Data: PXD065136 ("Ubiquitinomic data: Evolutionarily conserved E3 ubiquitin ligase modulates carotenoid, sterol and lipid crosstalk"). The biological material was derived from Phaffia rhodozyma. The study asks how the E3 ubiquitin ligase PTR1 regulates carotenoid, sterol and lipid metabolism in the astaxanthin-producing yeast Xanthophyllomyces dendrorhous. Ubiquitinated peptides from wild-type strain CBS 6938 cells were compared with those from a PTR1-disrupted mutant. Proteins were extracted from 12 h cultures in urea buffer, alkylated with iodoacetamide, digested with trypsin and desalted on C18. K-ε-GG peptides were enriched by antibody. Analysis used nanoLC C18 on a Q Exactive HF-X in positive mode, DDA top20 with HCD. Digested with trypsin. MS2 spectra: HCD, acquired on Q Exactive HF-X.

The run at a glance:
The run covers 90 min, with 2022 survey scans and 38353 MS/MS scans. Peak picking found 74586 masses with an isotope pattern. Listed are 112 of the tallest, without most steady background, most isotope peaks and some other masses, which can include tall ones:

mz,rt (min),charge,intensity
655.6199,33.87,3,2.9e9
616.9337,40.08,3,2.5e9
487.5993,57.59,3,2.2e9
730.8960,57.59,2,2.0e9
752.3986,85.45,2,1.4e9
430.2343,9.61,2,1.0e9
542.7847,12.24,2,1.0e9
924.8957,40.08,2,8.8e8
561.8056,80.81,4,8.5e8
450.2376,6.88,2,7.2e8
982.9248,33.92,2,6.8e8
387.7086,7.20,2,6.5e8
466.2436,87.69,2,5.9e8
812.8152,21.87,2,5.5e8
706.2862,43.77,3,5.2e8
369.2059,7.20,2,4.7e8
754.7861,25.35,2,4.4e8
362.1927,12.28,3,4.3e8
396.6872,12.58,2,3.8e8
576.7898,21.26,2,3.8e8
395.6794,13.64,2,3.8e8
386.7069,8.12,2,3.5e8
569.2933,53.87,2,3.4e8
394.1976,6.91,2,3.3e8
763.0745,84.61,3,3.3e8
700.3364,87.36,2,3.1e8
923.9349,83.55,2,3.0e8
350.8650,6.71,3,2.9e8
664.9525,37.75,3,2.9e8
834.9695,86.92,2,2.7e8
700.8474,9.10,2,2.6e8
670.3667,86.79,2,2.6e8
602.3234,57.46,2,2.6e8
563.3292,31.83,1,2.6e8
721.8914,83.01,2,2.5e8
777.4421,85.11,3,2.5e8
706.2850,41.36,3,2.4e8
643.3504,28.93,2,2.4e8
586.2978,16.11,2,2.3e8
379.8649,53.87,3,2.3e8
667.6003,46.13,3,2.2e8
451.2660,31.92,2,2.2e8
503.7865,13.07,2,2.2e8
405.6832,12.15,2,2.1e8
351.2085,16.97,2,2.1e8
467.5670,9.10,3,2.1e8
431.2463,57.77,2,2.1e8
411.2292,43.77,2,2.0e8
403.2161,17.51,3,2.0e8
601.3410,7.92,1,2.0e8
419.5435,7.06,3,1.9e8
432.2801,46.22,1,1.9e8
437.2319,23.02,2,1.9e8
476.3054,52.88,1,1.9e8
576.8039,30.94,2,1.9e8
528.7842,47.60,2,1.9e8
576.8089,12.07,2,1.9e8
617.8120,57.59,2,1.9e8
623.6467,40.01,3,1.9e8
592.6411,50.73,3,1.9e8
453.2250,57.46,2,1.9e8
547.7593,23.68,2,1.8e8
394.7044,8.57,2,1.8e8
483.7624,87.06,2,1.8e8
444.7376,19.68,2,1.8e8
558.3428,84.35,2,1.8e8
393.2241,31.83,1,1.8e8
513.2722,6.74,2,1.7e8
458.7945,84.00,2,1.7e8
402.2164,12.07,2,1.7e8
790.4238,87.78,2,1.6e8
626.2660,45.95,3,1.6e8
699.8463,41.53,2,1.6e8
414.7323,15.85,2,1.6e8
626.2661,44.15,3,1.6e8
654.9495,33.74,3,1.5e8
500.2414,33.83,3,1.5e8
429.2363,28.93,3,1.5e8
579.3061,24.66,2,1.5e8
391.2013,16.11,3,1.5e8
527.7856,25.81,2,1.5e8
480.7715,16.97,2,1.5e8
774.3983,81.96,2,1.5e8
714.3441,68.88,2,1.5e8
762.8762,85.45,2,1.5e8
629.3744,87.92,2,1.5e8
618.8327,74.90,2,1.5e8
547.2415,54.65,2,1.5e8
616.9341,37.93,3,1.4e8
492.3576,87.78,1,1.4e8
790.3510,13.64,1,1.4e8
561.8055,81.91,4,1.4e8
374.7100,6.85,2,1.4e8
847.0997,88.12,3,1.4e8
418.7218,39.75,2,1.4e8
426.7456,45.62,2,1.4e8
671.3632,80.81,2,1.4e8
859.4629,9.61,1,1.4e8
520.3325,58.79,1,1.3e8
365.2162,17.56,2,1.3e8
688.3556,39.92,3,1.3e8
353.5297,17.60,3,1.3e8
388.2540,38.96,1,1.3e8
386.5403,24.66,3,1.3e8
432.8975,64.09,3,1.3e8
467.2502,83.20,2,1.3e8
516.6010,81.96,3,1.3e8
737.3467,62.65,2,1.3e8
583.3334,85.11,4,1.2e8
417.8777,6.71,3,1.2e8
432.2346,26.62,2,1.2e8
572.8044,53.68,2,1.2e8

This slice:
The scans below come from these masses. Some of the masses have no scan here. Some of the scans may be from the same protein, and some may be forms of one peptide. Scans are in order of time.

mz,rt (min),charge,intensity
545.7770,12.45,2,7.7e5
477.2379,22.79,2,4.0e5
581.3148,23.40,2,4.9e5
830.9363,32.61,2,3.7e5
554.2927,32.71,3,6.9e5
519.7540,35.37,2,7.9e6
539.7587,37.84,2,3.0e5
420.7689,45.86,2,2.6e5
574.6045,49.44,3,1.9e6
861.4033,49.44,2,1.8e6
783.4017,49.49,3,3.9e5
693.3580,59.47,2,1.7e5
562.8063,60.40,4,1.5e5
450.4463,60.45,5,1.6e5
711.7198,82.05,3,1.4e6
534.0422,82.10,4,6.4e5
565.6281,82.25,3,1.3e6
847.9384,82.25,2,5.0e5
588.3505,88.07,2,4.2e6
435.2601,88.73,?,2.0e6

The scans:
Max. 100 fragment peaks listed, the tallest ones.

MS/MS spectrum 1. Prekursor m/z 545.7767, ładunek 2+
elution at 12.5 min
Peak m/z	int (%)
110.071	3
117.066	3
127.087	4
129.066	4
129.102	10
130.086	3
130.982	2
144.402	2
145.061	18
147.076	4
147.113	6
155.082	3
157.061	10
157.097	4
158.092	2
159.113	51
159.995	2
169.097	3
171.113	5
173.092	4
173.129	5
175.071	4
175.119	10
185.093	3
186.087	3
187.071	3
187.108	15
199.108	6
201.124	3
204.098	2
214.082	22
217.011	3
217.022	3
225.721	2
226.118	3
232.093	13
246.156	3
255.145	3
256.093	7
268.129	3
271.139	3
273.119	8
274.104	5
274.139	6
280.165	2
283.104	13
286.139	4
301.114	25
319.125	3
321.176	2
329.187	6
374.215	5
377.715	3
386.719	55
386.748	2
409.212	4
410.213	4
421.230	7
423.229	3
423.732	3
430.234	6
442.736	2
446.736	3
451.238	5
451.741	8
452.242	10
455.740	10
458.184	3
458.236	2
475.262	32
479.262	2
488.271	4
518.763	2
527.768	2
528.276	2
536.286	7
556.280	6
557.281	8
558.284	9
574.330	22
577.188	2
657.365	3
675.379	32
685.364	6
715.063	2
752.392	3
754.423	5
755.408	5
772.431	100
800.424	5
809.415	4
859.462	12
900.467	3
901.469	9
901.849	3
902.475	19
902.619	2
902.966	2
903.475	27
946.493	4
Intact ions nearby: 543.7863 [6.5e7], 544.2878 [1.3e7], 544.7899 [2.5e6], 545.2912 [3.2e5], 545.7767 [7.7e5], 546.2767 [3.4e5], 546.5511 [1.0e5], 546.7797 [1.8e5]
Interpreted peaks: y1+ at 175.12 | y2+ at 246.16 | y3+ at 374.22 | y4+ at 475.26 | y5+ at 574.33 | y6+ at 675.38 | y7+ at 772.43 | y7++ at 386.72 | y8+ at 859.46 | y8++ at 430.23 | y9+ at 946.49 | b2+ at 145.06 | b3+ at 232.09 | b4+ at 319.13 | y1-NH3+ at 158.09 | y4-NH3+ at 458.24 | y6-H2O+ at 657.37 | y6-H2O++ at 329.19 | y7-H2O+ at 754.42 | y7-NH3+ at 755.41 | y7-H2O++ at 377.72 | y8-H2O++ at 421.23 | b3-H2O+ at 214.08 | b4-H2O+ at 301.11 | a2+ at 117.07 | a3+ at 204.10 | internal-SS-CO at 147.08 | internal-SS-H2O at 157.06 | internal-SP-CO at 157.10 | internal-PT-CO at 171.11 | internal-TV-CO at 173.13 | internal-SS at 175.07 | internal-SP at 185.09 | internal-PT at 199.11 | internal-TV at 201.12 | internal-SPT-H2O at 268.13 | internal-SPT at 286.14
What it could be:
1) SGSSPTVTQAR: 99%

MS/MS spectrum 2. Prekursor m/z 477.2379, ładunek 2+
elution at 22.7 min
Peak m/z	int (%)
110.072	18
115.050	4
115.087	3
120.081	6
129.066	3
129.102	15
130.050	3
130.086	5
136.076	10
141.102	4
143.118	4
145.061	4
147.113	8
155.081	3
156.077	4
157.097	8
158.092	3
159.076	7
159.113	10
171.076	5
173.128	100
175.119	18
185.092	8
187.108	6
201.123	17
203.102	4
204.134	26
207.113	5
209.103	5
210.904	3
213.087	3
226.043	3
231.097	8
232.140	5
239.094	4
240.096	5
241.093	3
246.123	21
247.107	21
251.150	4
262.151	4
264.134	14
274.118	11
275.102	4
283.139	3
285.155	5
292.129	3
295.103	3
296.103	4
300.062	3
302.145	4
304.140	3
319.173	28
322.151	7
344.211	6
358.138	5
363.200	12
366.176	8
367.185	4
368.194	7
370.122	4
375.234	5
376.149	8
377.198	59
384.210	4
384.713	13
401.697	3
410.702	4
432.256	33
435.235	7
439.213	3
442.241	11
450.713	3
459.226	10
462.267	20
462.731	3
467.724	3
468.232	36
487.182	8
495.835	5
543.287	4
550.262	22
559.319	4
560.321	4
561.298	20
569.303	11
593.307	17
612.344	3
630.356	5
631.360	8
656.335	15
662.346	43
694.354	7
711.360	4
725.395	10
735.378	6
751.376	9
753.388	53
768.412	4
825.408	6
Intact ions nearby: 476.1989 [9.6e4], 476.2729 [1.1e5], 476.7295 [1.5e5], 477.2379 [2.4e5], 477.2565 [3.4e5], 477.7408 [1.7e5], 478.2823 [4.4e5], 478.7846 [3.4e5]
Interpreted peaks: y1+ at 175.12 | y2+ at 232.14 | y3+ at 319.17 | y4+ at 432.26 | y5+ at 561.30 | y6+ at 662.35 | y7+ at 825.41 | b2+ at 292.13 | y1-NH3+ at 158.09 | y3-NH3+ at 302.15 | y5-H2O+ at 543.29 | b2-H2O+ at 274.12 | b2-NH3+ at 275.10 | b3-NH3+ at 376.15 | a2+ at 264.13 | prec-H2O++ at 468.23 | immonium Y at 136.08
What it could be:
1) QYTEISGR: 99%

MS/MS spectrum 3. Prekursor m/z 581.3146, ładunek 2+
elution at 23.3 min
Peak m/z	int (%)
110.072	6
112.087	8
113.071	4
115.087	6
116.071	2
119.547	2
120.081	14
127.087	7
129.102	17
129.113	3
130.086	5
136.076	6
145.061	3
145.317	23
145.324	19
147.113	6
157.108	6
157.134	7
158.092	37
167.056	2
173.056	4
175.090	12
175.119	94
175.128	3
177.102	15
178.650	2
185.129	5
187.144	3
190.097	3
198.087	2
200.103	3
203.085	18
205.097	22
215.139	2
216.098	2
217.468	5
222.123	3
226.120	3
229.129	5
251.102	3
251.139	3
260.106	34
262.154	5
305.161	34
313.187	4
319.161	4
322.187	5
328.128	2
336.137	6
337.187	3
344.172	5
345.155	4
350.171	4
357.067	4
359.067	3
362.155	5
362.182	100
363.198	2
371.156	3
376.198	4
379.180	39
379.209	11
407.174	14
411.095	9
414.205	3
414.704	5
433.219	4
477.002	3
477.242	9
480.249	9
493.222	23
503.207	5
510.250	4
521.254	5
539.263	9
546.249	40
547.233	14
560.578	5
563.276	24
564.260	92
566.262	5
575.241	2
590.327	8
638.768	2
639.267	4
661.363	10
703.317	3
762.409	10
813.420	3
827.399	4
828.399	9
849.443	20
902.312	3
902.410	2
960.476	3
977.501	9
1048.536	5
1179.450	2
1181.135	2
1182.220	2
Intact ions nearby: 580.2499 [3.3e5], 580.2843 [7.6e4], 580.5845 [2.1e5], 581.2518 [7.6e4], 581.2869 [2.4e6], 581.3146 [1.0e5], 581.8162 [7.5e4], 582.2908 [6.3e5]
Interpreted peaks: y1+ at 175.12 | y2+ at 262.15 | y3+ at 363.20 | y4+ at 477.24 | y5+ at 590.33 | y6+ at 661.36 | y7+ at 762.41 | y8+ at 849.44 | y9+ at 977.50 | y10+ at 1048.54 | b2+ at 185.13 | b3+ at 313.19 | y1-H2O+ at 157.11 | y1-NH3+ at 158.09 | y9-NH3+ at 960.48 | y9-H2O++ at 480.25 | a2+ at 157.13 | immonium R-NH3 at 112.09 | immonium R at 129.11
What it could be:
1) IAQSTALNTSR: 99%

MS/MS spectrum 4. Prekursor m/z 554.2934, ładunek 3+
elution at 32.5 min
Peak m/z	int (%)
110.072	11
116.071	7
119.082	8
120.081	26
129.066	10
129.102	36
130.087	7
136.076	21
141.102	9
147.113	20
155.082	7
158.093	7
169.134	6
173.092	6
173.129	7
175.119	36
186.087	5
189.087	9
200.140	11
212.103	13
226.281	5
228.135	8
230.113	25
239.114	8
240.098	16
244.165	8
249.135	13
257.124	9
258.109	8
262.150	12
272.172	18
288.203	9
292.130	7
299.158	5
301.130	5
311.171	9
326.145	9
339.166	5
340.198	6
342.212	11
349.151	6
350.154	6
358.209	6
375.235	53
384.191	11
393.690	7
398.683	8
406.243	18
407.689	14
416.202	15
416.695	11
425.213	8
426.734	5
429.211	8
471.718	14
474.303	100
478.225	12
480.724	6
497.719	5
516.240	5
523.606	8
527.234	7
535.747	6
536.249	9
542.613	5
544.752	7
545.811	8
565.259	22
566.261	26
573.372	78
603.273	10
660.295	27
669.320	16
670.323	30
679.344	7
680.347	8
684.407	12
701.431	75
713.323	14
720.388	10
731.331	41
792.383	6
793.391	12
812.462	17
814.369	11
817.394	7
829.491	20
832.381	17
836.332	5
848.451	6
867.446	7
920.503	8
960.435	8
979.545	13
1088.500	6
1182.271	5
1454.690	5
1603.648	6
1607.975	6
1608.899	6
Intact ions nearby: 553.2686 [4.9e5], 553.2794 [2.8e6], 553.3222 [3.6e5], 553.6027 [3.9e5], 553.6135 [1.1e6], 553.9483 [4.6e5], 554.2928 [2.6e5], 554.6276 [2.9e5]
Interpreted peaks: y1+ at 175.12 | y2+ at 288.20 | y3+ at 375.24 | y4+ at 474.30 | y5+ at 573.37 | y6+ at 701.43 | y7+ at 829.49 | b3+ at 429.21 | b4+ at 516.24 | b5+ at 603.27 | b6+ at 660.30 | b7+ at 731.33 | b8+ at 832.38 | b8++ at 416.70 | b9+ at 960.44 | b9++ at 480.72 | b10+ at 1088.50 | b10++ at 544.75 | y1-NH3+ at 158.09 | y3-NH3+ at 358.21 | y6-NH3+ at 684.41 | y6-H2O++ at 342.21 | y7-NH3+ at 812.46 | y7-H2O++ at 406.24 | b7-H2O+ at 713.32 | b8-H2O+ at 814.37 | b8-H2O++ at 407.69 | b9-H2O++ at 471.72 | b10-H2O++ at 535.75 | a2+ at 272.17 | internal-GA at 129.07 | internal-AT-H2O at 155.08 | internal-AT at 173.09 | internal-QV-CO at 200.14 | internal-TQ-H2O at 212.10 | internal-QV at 228.14 | internal-TQ at 230.11 | internal-QQ at 257.12
What it could be:
1) K(gg)GESSGATQQVVSIR: 99%

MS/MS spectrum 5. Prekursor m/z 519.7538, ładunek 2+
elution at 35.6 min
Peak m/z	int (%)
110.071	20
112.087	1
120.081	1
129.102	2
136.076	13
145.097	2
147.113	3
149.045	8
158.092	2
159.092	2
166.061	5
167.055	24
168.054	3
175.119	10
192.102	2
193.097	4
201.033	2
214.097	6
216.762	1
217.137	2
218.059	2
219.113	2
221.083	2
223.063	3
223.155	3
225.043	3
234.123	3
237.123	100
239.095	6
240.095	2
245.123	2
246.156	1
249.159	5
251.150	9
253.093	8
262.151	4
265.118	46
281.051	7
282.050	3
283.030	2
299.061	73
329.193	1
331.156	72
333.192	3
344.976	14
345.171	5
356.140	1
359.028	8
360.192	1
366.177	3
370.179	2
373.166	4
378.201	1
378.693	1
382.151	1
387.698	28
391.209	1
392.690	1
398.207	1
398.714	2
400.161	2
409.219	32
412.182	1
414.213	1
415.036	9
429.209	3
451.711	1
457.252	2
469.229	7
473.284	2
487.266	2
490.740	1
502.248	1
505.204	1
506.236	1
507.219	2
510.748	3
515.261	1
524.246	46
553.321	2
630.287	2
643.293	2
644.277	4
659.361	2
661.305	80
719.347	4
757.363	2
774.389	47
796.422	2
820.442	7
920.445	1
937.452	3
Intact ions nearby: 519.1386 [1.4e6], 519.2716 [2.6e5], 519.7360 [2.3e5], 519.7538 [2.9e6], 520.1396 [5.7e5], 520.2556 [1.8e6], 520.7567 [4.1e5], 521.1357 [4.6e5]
Interpreted peaks: y1+ at 175.12 | y2+ at 262.15 | y3+ at 409.22 | y4+ at 524.25 | y5+ at 661.31 | y5++ at 331.16 | y6+ at 774.39 | y6++ at 387.70 | y7+ at 937.45 | y7++ at 469.23 | b2+ at 265.12 | b3+ at 378.20 | b4+ at 515.26 | b5+ at 630.29 | y1-NH3+ at 158.09 | y2-NH3+ at 245.12 | y3-H2O+ at 391.21 | y4-H2O+ at 506.24 | y4-NH3+ at 507.22 | y5-H2O+ at 643.29 | y5-NH3+ at 644.28 | y6-NH3+ at 757.36 | y6-H2O++ at 378.69 | b3-H2O+ at 360.19 | a2+ at 237.12 | a4+ at 487.27 | prec-H2O++ at 510.75 | internal-IH-CO at 223.16 | internal-IH at 251.15 | internal-HD at 253.09 | internal-IHD at 366.18 | internal-HDF at 400.16 | internal-YIH at 414.21 | immonium H at 110.07 | immonium R-NH3 at 112.09 | immonium F at 120.08 | immonium Y at 136.08
What it could be:
1) TYIHDFSR: 99%

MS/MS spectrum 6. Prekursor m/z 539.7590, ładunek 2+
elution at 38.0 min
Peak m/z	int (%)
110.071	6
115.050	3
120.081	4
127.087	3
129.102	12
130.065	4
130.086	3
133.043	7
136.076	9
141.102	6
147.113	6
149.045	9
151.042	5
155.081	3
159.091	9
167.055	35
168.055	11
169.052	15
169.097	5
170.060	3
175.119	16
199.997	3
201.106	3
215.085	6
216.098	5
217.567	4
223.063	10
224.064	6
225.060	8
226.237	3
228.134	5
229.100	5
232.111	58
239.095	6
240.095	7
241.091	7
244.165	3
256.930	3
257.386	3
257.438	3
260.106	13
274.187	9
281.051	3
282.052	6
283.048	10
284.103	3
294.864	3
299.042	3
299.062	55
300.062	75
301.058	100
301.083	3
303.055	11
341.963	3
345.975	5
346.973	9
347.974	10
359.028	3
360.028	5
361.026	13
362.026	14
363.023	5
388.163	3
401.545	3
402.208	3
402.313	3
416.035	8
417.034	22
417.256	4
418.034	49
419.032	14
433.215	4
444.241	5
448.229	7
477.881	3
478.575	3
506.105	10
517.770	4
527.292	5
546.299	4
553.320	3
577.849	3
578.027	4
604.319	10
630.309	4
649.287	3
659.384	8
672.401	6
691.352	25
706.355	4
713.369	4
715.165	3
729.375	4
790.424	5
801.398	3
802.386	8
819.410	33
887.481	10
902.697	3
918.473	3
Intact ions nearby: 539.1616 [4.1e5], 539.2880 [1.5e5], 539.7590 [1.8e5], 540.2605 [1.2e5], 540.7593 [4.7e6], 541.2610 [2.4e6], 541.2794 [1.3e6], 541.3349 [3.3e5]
Interpreted peaks: y1+ at 175.12 | y3+ at 448.23 | y5+ at 604.32 | y6+ at 691.35 | y7+ at 819.41 | y8+ at 918.47 | b2+ at 260.11 | b3+ at 388.16 | y7-H2O+ at 801.40 | y7-NH3+ at 802.39 | a1+ at 133.04 | a2+ at 232.11 | immonium W at 159.09
What it could be:
1) C(cam)VQSGVSWR: 99%

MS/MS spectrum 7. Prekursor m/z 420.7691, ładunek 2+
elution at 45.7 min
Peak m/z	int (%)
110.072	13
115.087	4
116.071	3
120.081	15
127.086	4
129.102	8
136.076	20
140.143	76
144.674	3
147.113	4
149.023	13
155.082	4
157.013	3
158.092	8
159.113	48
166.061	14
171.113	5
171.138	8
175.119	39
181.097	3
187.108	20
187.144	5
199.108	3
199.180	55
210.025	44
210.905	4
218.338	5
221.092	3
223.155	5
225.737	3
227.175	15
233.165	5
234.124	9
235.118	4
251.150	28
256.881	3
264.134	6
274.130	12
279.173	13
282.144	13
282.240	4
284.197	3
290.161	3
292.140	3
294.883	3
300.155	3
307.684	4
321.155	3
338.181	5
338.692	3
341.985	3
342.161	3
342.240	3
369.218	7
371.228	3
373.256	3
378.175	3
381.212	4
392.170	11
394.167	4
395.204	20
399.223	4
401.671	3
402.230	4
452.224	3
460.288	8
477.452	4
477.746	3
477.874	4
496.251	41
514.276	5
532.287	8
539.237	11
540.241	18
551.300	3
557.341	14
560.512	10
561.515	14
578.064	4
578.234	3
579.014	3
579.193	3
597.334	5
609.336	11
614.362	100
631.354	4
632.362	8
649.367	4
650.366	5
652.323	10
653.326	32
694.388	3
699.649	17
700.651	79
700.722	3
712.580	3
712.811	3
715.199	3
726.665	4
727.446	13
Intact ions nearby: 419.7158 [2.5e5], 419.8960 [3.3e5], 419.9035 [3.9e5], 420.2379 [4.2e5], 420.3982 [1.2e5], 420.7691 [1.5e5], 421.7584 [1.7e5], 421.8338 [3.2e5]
Interpreted peaks: y1+ at 175.12 | y3+ at 373.26 | y4+ at 460.29 | y5+ at 557.34 | y5++ at 279.17 | y6+ at 614.36 | y6++ at 307.68 | y7+ at 727.45 | b2+ at 227.18 | b3+ at 284.20 | y1-NH3+ at 158.09 | y6-NH3+ at 597.33 | a2+ at 199.18
What it could be:
1) LLGPSVVR: 99%

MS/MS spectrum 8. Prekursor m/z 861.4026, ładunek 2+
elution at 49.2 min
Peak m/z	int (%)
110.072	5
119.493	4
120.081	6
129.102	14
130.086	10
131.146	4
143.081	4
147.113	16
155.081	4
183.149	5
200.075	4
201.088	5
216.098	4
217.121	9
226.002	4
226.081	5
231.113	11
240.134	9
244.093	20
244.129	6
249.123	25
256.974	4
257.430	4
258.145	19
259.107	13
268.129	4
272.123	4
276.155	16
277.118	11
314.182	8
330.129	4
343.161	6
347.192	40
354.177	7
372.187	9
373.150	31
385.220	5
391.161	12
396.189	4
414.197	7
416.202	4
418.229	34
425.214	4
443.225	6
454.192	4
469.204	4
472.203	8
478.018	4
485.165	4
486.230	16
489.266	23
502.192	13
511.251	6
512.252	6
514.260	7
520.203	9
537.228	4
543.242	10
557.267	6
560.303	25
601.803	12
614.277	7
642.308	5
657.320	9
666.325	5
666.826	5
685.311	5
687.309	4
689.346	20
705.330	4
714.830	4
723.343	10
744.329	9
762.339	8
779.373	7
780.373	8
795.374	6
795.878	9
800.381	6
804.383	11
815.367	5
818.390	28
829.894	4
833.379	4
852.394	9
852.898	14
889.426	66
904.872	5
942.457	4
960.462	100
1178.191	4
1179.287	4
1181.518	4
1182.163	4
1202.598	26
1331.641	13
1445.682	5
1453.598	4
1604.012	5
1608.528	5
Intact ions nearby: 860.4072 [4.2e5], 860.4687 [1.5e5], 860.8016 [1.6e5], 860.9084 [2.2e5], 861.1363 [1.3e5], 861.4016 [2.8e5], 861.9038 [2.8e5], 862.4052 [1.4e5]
Interpreted peaks: y1+ at 147.11 | y2+ at 276.16 | y3+ at 347.19 | y4+ at 418.23 | y5+ at 489.27 | y6+ at 560.30 | y7+ at 689.35 | y8+ at 818.39 | y9+ at 889.43 | y10+ at 960.46 | y11+ at 1202.60 | y11++ at 601.80 | y12+ at 1331.64 | y12++ at 666.33 | y13+ at 1445.68 | y13++ at 723.34 | b2+ at 277.12 | b3+ at 391.16 | b4+ at 520.20 | b5+ at 762.34 | b6+ at 833.38 | y1-H2O+ at 129.10 | y1-NH3+ at 130.09 | y2-H2O+ at 258.15 | y8-H2O+ at 800.38 | y10-H2O+ at 942.46 | y12-H2O++ at 657.32 | b2-H2O+ at 259.11 | b3-H2O+ at 373.15 | b4-H2O+ at 502.19 | b5-H2O+ at 744.33 | b6-H2O+ at 815.37 | a2+ at 249.12 | prec-H2O++ at 852.39 | internal-AA at 143.08 | internal-AE at 201.09 | internal-NE-CO at 216.10 | internal-NE-H2O at 226.08 | internal-NE at 244.09 | internal-AAE at 272.12 | internal-K(gg)A at 314.18 | internal-AEE at 330.13 | internal-EAAA at 343.16 | internal-EK(gg)-H2O at 354.18 | internal-EK(gg) at 372.19 | internal-K(gg)AA at 385.22 | internal-EK(gg)A-H2O at 425.21 | internal-EK(gg)A at 443.23 | internal-NEK(gg) at 486.23 | internal-EK(gg)AA at 514.26 | internal-NEK(gg)A at 557.27 | immonium F at 120.08 | y12++ isotope at 666.83 | prec-H2O++ isotope at 852.90
What it could be:
1) EFNEK(gg)AAEEAAAAEK: 99%

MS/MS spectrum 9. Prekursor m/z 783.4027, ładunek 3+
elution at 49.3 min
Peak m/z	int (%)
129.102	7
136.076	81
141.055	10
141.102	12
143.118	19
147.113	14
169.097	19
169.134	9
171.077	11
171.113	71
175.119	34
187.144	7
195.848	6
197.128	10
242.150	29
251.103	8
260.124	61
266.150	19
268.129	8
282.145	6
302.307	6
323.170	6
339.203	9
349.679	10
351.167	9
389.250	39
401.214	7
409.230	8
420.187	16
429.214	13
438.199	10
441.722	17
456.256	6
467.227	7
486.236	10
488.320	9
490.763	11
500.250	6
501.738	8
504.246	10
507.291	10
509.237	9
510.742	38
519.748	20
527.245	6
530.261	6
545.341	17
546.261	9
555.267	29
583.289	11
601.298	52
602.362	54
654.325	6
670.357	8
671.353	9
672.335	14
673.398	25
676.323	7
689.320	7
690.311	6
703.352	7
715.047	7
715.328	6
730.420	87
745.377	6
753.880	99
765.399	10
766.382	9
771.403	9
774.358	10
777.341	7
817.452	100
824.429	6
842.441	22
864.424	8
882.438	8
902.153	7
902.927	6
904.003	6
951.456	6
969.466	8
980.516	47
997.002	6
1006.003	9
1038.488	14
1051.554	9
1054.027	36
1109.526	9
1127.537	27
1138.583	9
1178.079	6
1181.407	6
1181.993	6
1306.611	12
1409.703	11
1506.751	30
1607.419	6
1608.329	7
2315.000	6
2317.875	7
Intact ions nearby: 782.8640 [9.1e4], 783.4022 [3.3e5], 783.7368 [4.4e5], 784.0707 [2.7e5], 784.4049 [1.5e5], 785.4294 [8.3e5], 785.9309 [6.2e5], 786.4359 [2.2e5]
Interpreted peaks: none
What it could be: no peptide assigned

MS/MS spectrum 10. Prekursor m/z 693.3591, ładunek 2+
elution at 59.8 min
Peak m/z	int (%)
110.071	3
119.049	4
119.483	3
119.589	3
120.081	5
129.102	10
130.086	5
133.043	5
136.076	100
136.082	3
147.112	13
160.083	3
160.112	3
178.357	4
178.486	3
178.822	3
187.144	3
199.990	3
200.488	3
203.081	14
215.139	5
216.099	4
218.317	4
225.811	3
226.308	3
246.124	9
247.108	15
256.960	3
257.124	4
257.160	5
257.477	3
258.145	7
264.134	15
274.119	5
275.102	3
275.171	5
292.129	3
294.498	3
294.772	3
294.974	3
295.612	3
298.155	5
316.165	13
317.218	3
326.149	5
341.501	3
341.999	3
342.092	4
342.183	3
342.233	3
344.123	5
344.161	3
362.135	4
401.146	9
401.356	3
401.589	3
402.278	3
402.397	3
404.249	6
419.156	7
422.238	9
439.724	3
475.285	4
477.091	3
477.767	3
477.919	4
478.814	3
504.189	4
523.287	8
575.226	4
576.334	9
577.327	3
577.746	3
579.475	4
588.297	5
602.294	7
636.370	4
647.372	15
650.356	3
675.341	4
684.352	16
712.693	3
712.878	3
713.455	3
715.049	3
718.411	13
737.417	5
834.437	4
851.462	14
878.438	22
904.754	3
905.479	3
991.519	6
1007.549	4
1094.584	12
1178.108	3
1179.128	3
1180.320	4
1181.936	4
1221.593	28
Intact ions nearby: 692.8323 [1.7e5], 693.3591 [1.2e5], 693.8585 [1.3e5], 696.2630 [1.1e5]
Interpreted peaks: y1+ at 147.11 | y2+ at 275.17 | y3+ at 422.24 | y4+ at 523.29 | y5+ at 636.37 | y6+ at 737.42 | y7+ at 851.46 | y9+ at 1007.55 | y10+ at 1094.58 | b2+ at 292.13 | y1-H2O+ at 129.10 | y1-NH3+ at 130.09 | y2-H2O+ at 257.16 | y2-NH3+ at 258.15 | y7-NH3+ at 834.44 | b2-H2O+ at 274.12 | b2-NH3+ at 275.10 | b3-NH3+ at 362.14 | b4-NH3+ at 419.16 | b11-H2O+ at 1221.59 | a2+ at 264.13 | prec-H2O++ at 684.35 | internal-TL-CO at 187.14 | internal-TL at 215.14 | internal-NT at 216.10 | immonium F at 120.08 | immonium Y at 136.08
What it could be:
1) QYSGVNTLTFQK: 99%

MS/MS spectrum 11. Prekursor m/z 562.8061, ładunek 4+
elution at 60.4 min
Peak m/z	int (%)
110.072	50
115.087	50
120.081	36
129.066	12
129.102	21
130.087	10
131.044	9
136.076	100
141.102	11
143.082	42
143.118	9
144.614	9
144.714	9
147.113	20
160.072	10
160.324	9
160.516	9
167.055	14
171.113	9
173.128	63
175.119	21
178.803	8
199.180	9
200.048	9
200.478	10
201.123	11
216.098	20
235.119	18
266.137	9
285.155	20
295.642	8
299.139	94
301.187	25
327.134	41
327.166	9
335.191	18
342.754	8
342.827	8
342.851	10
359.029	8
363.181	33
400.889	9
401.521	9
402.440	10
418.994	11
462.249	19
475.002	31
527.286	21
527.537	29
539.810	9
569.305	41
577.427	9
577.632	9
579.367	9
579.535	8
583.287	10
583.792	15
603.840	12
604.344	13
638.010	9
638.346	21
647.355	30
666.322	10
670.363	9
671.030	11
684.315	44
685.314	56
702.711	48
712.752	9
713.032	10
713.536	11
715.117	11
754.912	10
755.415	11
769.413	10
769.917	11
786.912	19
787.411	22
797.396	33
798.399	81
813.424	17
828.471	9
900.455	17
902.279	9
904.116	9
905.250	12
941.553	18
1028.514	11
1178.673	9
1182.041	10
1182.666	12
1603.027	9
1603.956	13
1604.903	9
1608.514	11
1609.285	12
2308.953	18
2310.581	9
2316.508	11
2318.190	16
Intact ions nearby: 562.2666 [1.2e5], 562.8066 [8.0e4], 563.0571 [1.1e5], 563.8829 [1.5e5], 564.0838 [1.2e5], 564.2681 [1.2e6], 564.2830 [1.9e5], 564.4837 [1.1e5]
Interpreted peaks: y1+ at 147.11 | y3+ at 335.19 | y5+ at 569.31 | y5++ at 285.16 | y7+ at 813.42 | y8+ at 900.46 | y9+ at 1028.51 | y10++ at 583.29 | y17+++ at 638.01 | y18+++ at 670.36 | y19+++ at 702.71 | y19++++ at 527.29 | b2+ at 143.08 | y1-H2O+ at 129.10 | y1-NH3+ at 130.09 | a2+ at 115.09 | immonium H at 110.07 | immonium F at 120.08 | y19++++ isotope at 527.54
What it could be:
1) AAPPHQAALLLHQSPFPHSTK: 99%

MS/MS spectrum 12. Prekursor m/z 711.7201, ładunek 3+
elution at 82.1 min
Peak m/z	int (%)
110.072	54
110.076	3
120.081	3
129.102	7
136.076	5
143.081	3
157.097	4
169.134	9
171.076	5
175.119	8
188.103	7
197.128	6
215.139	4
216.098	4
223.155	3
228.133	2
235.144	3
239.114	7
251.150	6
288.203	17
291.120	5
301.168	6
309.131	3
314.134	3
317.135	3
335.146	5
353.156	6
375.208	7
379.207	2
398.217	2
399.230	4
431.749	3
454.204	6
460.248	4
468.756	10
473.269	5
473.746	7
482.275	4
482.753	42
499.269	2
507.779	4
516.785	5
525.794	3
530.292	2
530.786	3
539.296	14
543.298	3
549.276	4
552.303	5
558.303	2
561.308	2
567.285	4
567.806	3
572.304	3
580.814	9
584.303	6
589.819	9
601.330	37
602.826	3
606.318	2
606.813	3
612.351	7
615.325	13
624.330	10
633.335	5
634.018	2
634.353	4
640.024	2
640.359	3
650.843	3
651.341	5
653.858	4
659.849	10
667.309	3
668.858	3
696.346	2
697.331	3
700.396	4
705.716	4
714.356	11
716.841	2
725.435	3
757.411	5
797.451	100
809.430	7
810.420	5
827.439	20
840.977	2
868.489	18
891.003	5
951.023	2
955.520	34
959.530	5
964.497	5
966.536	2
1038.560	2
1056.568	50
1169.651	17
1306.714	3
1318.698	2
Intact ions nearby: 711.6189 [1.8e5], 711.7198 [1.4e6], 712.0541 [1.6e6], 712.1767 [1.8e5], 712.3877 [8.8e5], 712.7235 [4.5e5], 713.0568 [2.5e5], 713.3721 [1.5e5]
Interpreted peaks: y1+ at 175.12 | y2+ at 288.20 | y5+ at 601.33 | y5++ at 301.17 | y6+ at 700.40 | y7+ at 797.45 | y7++ at 399.23 | y8+ at 868.49 | y9+ at 955.52 | y10+ at 1056.57 | y11+ at 1169.65 | y12+ at 1306.71 | y12++ at 653.86 | y16++ at 891.00 | y17++ at 959.53 | y17+++ at 640.02 | b2+ at 216.10 | b3+ at 353.16 | b4+ at 454.20 | b5+ at 567.29 | b6+ at 714.36 | b7+ at 827.44 | b8+ at 964.50 | b8++ at 482.75 | b9++ at 539.30 | b10++ at 589.82 | b11++ at 633.34 | b12++ at 668.86 | y5-NH3+ at 584.30 | y10-H2O+ at 1038.56 | y17-NH3++ at 951.02 | b3-H2O+ at 335.15 | b5-H2O+ at 549.28 | b6-H2O+ at 696.35 | b6-NH3+ at 697.33 | b7-H2O+ at 809.43 | b7-NH3+ at 810.42 | b8-H2O++ at 473.75 | b9-H2O++ at 530.29 | b9-NH3++ at 530.79 | b10-H2O++ at 580.81 | b11-H2O++ at 624.33 | b12-H2O+ at 1318.70 | b12-H2O++ at 659.85 | a2+ at 188.10 | prec-H2O+++ at 705.72 | internal-PV-CO at 169.13 | internal-PV at 197.13 | internal-TL at 215.14 | internal-LH-CO at 223.16 | internal-TH at 239.11 | internal-LH at 251.15 | internal-PSE at 314.13 | internal-FLH at 398.22 | internal-HTLF at 499.27 | immonium H at 110.07 | immonium F at 120.08 | y17+++ isotope at 640.36
What it could be:
1) NTHTLFLHLTSAPVPSEIR: 99%

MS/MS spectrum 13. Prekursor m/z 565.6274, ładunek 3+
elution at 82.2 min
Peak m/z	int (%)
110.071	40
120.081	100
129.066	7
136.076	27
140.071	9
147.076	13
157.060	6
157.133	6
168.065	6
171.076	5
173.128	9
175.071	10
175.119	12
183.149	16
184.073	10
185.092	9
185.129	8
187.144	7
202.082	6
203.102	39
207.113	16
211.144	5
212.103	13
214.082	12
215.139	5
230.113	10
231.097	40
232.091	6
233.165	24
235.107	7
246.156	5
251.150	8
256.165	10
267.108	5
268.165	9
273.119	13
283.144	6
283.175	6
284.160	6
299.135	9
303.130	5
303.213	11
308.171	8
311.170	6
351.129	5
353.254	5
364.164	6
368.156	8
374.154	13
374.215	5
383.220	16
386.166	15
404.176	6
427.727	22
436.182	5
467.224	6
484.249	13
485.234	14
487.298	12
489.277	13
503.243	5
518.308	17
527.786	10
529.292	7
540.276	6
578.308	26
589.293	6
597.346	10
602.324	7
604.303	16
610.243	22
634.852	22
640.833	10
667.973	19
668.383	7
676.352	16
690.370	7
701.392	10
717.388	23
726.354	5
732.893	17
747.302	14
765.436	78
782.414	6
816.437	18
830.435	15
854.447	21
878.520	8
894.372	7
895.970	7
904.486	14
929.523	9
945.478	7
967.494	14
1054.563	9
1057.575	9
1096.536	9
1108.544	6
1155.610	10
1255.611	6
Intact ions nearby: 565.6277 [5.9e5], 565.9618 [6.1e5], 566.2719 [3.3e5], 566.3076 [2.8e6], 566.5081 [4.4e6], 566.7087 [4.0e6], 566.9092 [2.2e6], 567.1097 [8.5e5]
Interpreted peaks: y1+ at 175.12 | y2+ at 246.16 | y3+ at 374.22 | y4+ at 487.30 | y5+ at 602.32 | y6+ at 701.39 | y7+ at 830.44 | y8+ at 967.49 | y8++ at 484.25 | y9+ at 1096.54 | y11++ at 640.83 | y12++ at 676.35 | y13++ at 732.89 | b2+ at 231.10 | a2+ at 203.10 | internal-LAA at 256.17 | immonium H at 110.07
What it could be:
1) TELAAIEHEVDIQAR: 99%

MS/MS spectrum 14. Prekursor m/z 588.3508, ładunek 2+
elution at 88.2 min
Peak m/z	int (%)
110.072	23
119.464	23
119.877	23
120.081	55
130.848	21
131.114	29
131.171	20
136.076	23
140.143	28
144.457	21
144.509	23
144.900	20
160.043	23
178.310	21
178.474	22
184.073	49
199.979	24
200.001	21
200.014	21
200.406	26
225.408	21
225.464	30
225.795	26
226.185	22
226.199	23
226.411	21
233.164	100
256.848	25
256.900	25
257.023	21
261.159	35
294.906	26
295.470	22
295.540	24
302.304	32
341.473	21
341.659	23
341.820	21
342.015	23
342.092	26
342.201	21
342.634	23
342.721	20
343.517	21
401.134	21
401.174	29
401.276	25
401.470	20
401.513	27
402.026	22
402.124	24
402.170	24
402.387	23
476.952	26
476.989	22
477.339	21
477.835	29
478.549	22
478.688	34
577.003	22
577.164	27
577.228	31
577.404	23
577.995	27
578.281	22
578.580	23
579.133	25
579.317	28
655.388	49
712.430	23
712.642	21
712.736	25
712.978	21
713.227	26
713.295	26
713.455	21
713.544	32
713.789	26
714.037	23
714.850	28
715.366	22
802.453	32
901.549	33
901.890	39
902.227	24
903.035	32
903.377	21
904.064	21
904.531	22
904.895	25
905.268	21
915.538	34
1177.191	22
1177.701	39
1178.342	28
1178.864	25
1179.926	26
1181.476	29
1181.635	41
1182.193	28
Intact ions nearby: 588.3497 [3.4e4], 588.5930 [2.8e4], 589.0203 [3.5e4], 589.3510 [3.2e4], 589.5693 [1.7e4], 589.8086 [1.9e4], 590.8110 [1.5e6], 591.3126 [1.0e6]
Interpreted peaks: y6+ at 655.39 | y7+ at 802.45 | y8+ at 915.54 | b2+ at 261.16 | b8+ at 904.53 | a2+ at 233.16 | immonium F at 120.08
What it could be:
1) FILFVGNLPR: 90%

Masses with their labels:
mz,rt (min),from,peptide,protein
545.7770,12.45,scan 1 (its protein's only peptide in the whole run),SGSSPTVTQAR,Predicted membrane protein (A0A0F7SRR9) (rests on one peptide)
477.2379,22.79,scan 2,QYTEISGR,"Vacuolar H-ATPase V1 sector, subunit E (A0A0F7STI7)"
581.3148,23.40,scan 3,IAQSTALNTSR,"Vacuolar H-ATPase V1 sector, subunit E (A0A0F7STI7)"
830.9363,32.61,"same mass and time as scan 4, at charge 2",K(gg)GESSGATQQVVSIR,Histidine biosynthesis trifunctional protein (A0A0F7SME1)
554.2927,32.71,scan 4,K(gg)GESSGATQQVVSIR,Histidine biosynthesis trifunctional protein (A0A0F7SME1)
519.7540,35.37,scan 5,TYIHDFSR,Mitochondrial outer membrane protein OM14 C-terminal domain-containing protein (A0A0F7SME8)
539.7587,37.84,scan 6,C(cam)VQSGVSWR,Histidine biosynthesis trifunctional protein (A0A0F7SME1)
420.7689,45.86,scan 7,LLGPSVVR,Histidine biosynthesis trifunctional protein (A0A0F7SME1)
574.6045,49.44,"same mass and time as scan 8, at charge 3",EFNEK(gg)AAEEAAAAEK,Mitochondrial outer membrane protein OM14 C-terminal domain-containing protein (A0A0F7SME8)
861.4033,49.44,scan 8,EFNEK(gg)AAEEAAAAEK,Mitochondrial outer membrane protein OM14 C-terminal domain-containing protein (A0A0F7SME8)
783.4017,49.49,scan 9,no label,-
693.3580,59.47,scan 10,QYSGVNTLTFQK,Histidine biosynthesis trifunctional protein (A0A0F7SME1)
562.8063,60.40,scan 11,AAPPHQAALLLHQSPFPHSTK,FOG: RRM domain (A0A0F7SHG7)
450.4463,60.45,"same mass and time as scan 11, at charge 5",AAPPHQAALLLHQSPFPHSTK,FOG: RRM domain (A0A0F7SHG7)
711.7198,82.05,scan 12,NTHTLFLHLTSAPVPSEIR,Histidine biosynthesis trifunctional protein (A0A0F7SME1)
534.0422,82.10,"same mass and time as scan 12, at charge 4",NTHTLFLHLTSAPVPSEIR,Histidine biosynthesis trifunctional protein (A0A0F7SME1)
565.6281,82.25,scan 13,TELAAIEHEVDIQAR,Histidine biosynthesis trifunctional protein (A0A0F7SME1)
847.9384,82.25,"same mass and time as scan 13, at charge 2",TELAAIEHEVDIQAR,Histidine biosynthesis trifunctional protein (A0A0F7SME1)
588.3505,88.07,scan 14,FILFVGNLPR,FOG: RRM domain (A0A0F7SHG7)
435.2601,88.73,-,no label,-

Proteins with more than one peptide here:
- Scans 2 and 3: 2 peptides of Vacuolar H-ATPase V1 sector, subunit E (A0A0F7STI7, Phaffia rhodozyma). These scans cover residues 74-84 and 158-165 of its 230 residues.
- Scans 4, 6, 7, 10, 12 and 13: 6 peptides of Histidine biosynthesis trifunctional protein (A0A0F7SME1, Phaffia rhodozyma). These scans cover residues 131-149, 240-254, 355-363, 707-721, 808-819 and 833-840 of its 865 residues.
- Scans 5 and 8: 2 peptides of Mitochondrial outer membrane protein OM14 C-terminal domain-containing protein (A0A0F7SME8, Phaffia rhodozyma). These scans cover residues 109-123 and 197-204 of its 244 residues.
- Scans 11 and 14: 2 peptides of FOG: RRM domain (A0A0F7SHG7, Phaffia rhodozyma). These scans cover residues 102-111 and 160-180 of its 346 residues.